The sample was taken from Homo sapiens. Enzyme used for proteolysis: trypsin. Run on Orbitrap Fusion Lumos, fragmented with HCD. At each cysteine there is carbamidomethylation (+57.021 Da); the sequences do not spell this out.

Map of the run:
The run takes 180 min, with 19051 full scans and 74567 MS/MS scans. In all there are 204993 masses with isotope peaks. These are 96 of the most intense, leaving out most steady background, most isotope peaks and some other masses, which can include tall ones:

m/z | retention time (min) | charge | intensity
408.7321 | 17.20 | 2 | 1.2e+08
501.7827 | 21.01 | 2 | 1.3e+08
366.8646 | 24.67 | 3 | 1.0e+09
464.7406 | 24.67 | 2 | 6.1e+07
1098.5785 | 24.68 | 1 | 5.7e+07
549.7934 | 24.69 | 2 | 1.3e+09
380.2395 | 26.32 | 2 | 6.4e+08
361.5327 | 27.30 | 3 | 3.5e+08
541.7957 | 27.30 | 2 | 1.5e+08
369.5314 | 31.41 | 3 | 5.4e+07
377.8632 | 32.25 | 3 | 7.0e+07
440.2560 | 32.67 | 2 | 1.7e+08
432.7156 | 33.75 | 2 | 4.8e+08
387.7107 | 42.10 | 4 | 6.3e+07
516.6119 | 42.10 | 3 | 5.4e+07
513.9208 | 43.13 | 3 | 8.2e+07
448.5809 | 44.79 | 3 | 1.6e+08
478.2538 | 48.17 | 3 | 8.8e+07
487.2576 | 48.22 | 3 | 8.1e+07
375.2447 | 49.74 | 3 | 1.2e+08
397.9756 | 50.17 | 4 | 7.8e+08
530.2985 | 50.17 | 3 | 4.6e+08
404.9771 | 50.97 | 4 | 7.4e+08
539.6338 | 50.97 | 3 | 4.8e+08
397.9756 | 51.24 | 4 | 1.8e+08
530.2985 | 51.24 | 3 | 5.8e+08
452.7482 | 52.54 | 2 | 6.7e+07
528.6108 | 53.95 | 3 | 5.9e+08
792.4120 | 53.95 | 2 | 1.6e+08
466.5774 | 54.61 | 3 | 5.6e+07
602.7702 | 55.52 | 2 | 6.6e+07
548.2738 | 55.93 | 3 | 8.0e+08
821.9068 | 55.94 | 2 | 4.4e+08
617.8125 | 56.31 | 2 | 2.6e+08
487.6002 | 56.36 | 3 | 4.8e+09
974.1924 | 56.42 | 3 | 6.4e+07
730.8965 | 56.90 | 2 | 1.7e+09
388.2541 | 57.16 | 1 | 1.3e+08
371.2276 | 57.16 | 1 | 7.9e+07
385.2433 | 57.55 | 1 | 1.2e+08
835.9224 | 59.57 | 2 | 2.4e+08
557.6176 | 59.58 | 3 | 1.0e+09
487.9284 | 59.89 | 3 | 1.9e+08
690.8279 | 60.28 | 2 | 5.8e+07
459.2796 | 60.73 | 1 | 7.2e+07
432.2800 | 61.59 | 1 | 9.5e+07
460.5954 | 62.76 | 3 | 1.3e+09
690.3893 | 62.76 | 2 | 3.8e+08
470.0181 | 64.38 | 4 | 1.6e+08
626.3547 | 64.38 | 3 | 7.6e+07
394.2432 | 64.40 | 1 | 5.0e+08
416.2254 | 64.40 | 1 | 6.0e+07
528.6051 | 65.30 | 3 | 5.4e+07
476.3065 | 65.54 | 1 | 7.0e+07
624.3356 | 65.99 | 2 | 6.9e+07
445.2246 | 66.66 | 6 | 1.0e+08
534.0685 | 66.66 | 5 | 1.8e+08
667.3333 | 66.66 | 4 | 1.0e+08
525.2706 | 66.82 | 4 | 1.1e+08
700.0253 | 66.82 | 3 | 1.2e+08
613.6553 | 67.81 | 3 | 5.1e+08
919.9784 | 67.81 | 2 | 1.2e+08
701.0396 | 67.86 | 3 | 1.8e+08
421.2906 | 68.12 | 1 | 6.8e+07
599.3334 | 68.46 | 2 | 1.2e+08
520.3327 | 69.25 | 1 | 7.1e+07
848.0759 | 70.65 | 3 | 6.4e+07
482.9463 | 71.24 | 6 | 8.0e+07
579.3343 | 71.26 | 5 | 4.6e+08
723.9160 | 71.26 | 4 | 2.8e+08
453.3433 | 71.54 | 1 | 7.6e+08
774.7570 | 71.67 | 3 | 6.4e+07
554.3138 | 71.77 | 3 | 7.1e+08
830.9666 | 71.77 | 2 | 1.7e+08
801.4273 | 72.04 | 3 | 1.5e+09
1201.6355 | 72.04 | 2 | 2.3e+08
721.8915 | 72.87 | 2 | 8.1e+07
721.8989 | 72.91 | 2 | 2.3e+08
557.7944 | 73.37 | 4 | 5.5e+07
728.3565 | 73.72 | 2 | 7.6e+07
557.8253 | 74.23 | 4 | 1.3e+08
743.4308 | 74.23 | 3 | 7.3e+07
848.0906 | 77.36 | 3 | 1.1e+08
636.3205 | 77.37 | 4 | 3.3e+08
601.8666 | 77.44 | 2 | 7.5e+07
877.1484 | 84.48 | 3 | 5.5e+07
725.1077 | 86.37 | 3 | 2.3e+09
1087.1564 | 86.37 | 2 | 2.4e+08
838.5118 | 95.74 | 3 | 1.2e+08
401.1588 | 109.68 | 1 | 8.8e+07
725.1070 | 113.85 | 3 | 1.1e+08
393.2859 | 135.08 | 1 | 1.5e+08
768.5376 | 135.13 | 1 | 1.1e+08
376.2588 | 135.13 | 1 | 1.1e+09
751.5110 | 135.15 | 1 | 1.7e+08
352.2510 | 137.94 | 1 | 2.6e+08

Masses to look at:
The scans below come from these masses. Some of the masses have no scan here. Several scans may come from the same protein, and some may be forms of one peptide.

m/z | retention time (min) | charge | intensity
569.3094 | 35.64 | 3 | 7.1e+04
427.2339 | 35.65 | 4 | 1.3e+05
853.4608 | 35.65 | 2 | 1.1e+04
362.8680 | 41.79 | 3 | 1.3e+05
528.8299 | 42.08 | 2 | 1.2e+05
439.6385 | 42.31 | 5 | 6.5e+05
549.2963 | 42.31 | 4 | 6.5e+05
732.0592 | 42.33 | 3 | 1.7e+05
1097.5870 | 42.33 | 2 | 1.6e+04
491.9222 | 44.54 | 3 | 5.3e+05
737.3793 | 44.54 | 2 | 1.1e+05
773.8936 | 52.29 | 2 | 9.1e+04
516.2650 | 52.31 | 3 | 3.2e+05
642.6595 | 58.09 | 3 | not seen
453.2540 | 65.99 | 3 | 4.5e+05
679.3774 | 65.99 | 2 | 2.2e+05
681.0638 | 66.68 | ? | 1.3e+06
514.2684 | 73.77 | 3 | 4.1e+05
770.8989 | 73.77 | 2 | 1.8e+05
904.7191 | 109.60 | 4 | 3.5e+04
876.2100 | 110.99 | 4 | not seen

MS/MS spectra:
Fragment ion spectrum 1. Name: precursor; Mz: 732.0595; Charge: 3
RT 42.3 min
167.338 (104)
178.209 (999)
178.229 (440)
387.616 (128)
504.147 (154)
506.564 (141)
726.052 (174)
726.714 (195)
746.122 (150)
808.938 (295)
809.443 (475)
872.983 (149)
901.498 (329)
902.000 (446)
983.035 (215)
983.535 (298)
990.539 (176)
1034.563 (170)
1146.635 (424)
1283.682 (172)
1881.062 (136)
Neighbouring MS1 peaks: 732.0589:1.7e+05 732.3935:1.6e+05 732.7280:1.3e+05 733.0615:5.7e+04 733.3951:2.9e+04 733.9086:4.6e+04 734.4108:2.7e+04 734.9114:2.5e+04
Proposed peptide: GATYGKPVHHGVNQLK(+114.04)FAR (high)
Source protein: Large ribosomal subunit protein eL15 (RPL15, P61313)
Fragment annotation: y7 (990.539), y9 (1146.635), y10 (1283.682), y13^2+ (808.938), y14^2+ (872.983), y15^2+ (901.498), y16^2+ (983.035), precursor-H2O^3+ (726.052), y13^2+ M+1 (809.443), y15^2+ M+1 (902.000), y16^2+ M+1 (983.535)

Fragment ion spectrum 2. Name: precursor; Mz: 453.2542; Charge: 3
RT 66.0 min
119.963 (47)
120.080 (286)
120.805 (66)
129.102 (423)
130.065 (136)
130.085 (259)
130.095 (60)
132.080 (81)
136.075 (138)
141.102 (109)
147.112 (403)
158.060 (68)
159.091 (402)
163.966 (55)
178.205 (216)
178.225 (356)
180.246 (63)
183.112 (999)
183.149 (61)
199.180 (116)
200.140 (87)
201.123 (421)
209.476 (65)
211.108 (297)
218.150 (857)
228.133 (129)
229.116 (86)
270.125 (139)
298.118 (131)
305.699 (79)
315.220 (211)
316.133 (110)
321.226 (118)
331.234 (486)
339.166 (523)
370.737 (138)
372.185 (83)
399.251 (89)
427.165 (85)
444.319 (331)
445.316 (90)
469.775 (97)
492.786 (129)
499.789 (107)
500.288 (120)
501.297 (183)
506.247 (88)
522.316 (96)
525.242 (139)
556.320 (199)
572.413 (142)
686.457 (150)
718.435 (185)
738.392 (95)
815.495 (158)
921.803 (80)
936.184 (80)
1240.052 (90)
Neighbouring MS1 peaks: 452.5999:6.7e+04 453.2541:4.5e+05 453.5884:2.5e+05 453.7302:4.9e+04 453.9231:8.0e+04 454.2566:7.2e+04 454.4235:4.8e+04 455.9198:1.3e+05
Proposed peptide: EVQWEK(+114.04)LIAK (very high)
Source protein: Focadhesin (FOCAD, Q5VW36)
Fragment annotation: y1 (147.112), y2 (218.150), y3 (331.234), y4 (444.319), y5 (686.457), y6 (815.495), y7^2+ (501.297), b2 (229.116), y1-H2O (129.102), y1-NH3 (130.085), y2-H2O (200.140), y6-H2O^2+ (399.251), y7-NH3^2+ (492.786), y8-H2O^2+ (556.320), b2-H2O (211.108), b3-H2O (339.166), b4-H2O (525.242), a2 (201.123), int. VQ (228.133), int. EK(+114.04) (372.185), imm. W (159.091)

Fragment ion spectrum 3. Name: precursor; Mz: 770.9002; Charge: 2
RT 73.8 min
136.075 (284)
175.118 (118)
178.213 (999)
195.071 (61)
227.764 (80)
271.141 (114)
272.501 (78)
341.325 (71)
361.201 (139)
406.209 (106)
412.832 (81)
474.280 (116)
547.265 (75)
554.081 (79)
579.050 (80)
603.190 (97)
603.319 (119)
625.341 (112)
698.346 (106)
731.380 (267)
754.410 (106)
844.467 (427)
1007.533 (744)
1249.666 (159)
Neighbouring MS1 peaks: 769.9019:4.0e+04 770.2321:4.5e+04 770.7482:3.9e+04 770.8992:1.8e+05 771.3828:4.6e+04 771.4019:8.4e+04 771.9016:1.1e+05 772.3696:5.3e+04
Proposed peptide: GAYK(+114.04)YIQELWR (very high)
Source protein: Large ribosomal subunit protein eL15 (RPL15, P61313)
Fragment annotation: y1 (175.118), y2 (361.201), y3 (474.280), y4 (603.319), y5 (731.380), y6 (844.467), y7 (1007.533), y8 (1249.666), y8^2+ (625.341), y9-NH3^2+ (698.346), int. YK(+114.04) (406.209), imm. Y (136.075)

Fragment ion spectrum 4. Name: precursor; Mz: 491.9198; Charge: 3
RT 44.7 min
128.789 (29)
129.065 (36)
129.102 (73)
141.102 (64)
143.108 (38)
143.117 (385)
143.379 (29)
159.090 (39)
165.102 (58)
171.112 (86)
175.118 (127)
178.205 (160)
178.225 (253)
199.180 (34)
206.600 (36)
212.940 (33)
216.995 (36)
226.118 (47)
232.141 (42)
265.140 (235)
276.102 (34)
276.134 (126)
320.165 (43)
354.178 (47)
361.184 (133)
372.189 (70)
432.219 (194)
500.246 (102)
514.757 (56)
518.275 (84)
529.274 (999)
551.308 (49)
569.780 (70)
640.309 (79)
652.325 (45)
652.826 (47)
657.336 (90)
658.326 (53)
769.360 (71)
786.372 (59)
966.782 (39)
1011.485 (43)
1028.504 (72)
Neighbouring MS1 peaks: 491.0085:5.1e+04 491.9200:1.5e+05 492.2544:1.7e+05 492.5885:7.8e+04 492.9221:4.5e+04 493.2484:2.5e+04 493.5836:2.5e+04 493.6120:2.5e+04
Proposed peptide: GLFQK(+114.04)EQPAGER (very high)
Source protein: Transmembrane 7 superfamily member 3 (TM7SF3, Q9NS93)
Fragment annotation: y1 (175.118), y3 (361.184), y4 (432.219), y5 (529.274), y5^2+ (265.140), y6 (657.336), y7 (786.372), y8 (1028.504), y8^2+ (514.757), y10^2+ (652.325), b2 (171.112), y6-NH3 (640.309), y6-H2O^2+ (320.165), y8-NH3 (1011.485), y9-H2O^2+ (569.780), a2 (143.117), int. AG (129.065), int. QP (226.118), int. FQ (276.134), int. QPAG (354.178), int. K(+114.04)E (372.189), int. QK(+114.04)E (500.246), y10^2+ M+1 (652.826)

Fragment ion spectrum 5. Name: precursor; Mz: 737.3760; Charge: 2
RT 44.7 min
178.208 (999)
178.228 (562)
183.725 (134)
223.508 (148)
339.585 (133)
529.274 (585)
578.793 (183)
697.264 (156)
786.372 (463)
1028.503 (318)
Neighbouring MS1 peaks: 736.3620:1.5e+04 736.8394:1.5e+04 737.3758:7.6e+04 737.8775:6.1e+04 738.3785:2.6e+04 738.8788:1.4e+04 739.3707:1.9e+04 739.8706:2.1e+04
Same neutral mass as scan 4, in a different charge state and at about the same time. Shared peaks include scan 4's y5, y7 and y8.
Proposed peptide: GLFQK(+114.04)EQPAGER (high)
Source protein: Transmembrane 7 superfamily member 3 (TM7SF3, Q9NS93)
Fragment annotation: y5 (529.274), y7 (786.372), y8 (1028.503), y9^2+ (578.793)

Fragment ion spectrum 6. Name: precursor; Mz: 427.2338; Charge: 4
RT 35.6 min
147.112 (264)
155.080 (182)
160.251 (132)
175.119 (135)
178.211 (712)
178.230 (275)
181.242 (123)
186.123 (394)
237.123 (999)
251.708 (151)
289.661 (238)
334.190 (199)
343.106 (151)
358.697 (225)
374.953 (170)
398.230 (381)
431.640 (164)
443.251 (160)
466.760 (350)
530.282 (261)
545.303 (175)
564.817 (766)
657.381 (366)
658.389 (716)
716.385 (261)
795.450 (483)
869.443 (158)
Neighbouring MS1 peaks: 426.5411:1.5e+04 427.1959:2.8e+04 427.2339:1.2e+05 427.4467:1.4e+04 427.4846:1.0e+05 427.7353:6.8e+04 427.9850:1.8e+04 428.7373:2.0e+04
Relative to scan 1, the neutral mass is about 488.25 Da lighter. Shifted by that mass, divided by the ion's charge: that scan's y9 to 658.389 (y6 here), y10 to 795.450 (y7 here), y13^2+ to 564.817 (y10^2+ here), y15^2+ to 657.381 (y12^2+ here).
Proposed peptide: GATYGKPVHHGVNQLK (high)
Source protein: Large ribosomal subunit protein eL15 (RPL15, P61313)
Fragment annotation: y1 (147.112), y6 (658.389), y7 (795.450), y7^2+ (398.230), y8^2+ (466.760), y10^2+ (564.817), y12^2+ (657.381), int. PVH (334.190)

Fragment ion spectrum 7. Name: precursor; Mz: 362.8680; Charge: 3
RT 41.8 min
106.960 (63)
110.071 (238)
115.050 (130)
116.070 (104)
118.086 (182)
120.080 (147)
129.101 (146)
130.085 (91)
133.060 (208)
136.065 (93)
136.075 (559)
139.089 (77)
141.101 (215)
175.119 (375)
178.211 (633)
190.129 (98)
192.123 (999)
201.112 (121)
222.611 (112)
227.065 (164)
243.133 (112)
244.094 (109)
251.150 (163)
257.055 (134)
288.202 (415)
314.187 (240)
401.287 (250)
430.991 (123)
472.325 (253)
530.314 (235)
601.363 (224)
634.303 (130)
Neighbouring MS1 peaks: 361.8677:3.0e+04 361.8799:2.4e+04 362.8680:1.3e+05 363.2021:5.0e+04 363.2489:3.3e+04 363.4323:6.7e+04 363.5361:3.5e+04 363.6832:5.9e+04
Proposed peptide: DQK(+114.04)EALLR (very high)
Source protein: Transducin beta-like protein 3 (TBL3, Q12788)
Fragment annotation: y1 (175.119), y2 (288.202), y3 (401.287), y4 (472.325), y5 (601.363), b2 (244.094), b2-NH3 (227.065)

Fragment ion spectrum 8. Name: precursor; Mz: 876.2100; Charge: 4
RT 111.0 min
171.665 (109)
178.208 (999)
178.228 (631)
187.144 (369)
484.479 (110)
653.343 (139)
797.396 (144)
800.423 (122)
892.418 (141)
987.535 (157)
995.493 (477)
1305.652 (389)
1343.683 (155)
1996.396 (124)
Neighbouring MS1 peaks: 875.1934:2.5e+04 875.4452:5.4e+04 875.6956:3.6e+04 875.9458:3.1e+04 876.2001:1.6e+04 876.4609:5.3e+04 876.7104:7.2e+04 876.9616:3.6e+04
Proposed peptide: TLQAAAFLDFLWHNMKLPVPAAAPTPWETHK (low)
Source protein: Transducin beta-like protein 3 (TBL3, Q12788), if the peptide is right
Fragment annotation: y6 (797.396), y8 (995.493), y12 (1305.652), y12^2+ (653.343), y23^2+ (1343.683), a2 (187.144)

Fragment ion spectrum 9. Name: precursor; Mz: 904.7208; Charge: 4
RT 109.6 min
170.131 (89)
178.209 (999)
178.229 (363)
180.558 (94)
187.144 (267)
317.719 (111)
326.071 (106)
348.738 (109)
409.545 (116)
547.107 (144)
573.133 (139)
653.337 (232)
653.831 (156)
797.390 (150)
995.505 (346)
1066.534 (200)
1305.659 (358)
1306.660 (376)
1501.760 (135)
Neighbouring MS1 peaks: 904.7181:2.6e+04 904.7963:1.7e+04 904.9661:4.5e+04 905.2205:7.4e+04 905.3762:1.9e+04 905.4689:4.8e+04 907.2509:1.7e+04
Proposed peptide: TLQAAAFLDFLWHNMK(+114.04)LPVPAAAPTPWETHK (low)
Source protein: Transducin beta-like protein 3 (TBL3, Q12788), if the peptide is right
Fragment annotation: y6 (797.390), y8 (995.505), y9 (1066.534), y12 (1305.659), y12^2+ (653.337), y14 (1501.760), a2 (187.144), y12 M+1 (1306.660)

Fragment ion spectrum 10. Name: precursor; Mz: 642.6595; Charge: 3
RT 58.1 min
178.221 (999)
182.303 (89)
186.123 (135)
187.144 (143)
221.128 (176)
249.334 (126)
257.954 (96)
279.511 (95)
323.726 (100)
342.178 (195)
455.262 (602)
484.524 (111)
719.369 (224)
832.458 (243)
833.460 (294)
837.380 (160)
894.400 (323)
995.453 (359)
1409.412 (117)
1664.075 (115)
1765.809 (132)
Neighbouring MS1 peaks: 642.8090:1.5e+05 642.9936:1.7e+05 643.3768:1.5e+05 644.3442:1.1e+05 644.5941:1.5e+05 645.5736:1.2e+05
Proposed peptide: LK(+114.04)ESFLVTGSQDCTVK (high)
Source protein: Transducin beta-like protein 3 (TBL3, Q12788)
Fragment annotation: y7 (837.380), y8 (894.400), y9 (995.453), b5 (719.369), b6 (832.458)

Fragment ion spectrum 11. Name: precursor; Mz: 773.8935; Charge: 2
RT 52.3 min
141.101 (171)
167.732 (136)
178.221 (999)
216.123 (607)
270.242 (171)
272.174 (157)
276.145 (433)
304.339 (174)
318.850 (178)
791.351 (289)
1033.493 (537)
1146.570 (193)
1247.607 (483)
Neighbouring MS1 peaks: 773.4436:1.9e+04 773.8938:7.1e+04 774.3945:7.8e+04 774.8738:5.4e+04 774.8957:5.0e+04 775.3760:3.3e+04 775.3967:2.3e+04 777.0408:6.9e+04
Proposed peptide: LWTIK(+114.04)NNECVR (high)
Source protein: Transducin beta-like protein 3 (TBL3, Q12788)
Fragment annotation: y6 (791.351), y7 (1033.493), y8 (1146.570), y9 (1247.607), a2 (272.174)

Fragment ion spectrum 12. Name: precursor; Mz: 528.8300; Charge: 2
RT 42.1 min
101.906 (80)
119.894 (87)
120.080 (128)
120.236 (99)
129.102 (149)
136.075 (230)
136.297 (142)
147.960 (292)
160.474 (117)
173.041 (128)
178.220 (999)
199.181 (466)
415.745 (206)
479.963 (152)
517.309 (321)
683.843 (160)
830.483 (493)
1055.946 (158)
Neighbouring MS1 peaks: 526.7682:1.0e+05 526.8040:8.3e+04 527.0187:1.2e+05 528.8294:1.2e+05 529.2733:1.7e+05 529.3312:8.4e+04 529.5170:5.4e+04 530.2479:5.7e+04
Proposed peptide: LIAK(+114.04)AASIR (low)
Source protein: Focadhesin (FOCAD, Q5VW36), if the peptide is right
Fragment annotation: y5 (517.309), y7 (830.483), y7^2+ (415.745), a2 (199.181)

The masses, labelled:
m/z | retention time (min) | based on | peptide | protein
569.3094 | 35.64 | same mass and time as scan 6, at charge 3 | GATYGKPVHHGVNQLK | RPL15
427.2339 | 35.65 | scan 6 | GATYGKPVHHGVNQLK | RPL15
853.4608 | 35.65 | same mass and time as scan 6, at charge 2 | GATYGKPVHHGVNQLK | RPL15
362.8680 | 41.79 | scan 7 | DQK(+114.04)EALLR | TBL3
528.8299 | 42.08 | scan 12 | LIAK(+114.04)AASIR (only a guess) | FOCAD, if the peptide is right
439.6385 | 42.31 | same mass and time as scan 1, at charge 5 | GATYGKPVHHGVNQLK(+114.04)FAR | RPL15
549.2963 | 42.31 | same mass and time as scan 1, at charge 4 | GATYGKPVHHGVNQLK(+114.04)FAR | RPL15
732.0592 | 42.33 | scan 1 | GATYGKPVHHGVNQLK(+114.04)FAR | RPL15
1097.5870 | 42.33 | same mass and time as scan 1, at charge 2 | GATYGKPVHHGVNQLK(+114.04)FAR | RPL15
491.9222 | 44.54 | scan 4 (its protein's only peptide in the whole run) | GLFQK(+114.04)EQPAGER | TM7SF3 (rests on one peptide)
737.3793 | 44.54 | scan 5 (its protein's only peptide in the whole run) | GLFQK(+114.04)EQPAGER | TM7SF3 (rests on one peptide)
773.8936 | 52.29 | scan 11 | LWTIK(+114.04)NNECVR | TBL3
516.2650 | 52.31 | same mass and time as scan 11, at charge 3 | LWTIK(+114.04)NNECVR | TBL3
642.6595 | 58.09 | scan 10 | LK(+114.04)ESFLVTGSQDCTVK | TBL3
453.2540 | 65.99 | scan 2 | EVQWEK(+114.04)LIAK | FOCAD
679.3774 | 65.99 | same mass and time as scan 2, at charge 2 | EVQWEK(+114.04)LIAK | FOCAD
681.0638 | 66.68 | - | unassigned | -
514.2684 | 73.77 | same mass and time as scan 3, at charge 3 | GAYK(+114.04)YIQELWR | RPL15
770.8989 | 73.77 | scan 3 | GAYK(+114.04)YIQELWR | RPL15
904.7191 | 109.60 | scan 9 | TLQAAAFLDFLWHNMK(+114.04)LPVPAAAPTPWETHK (uncertain) | TBL3, if the peptide is right
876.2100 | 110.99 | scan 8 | TLQAAAFLDFLWHNMKLPVPAAAPTPWETHK (uncertain) | TBL3, if the peptide is right

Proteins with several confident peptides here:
- Scans 1, 3 and 6: 3 peptides of Large ribosomal subunit protein eL15 (RPL15, P61313). These scans cover residues 2-12 and 78-96 of its 204 residues.
- Scans 7, 10 and 11: 3 peptides of Transducin beta-like protein 3 (TBL3, Q12788). These scans cover residues 432-447, 589-599 and 709-716 of its 808 residues. Scans 8 and 9 may belong here too.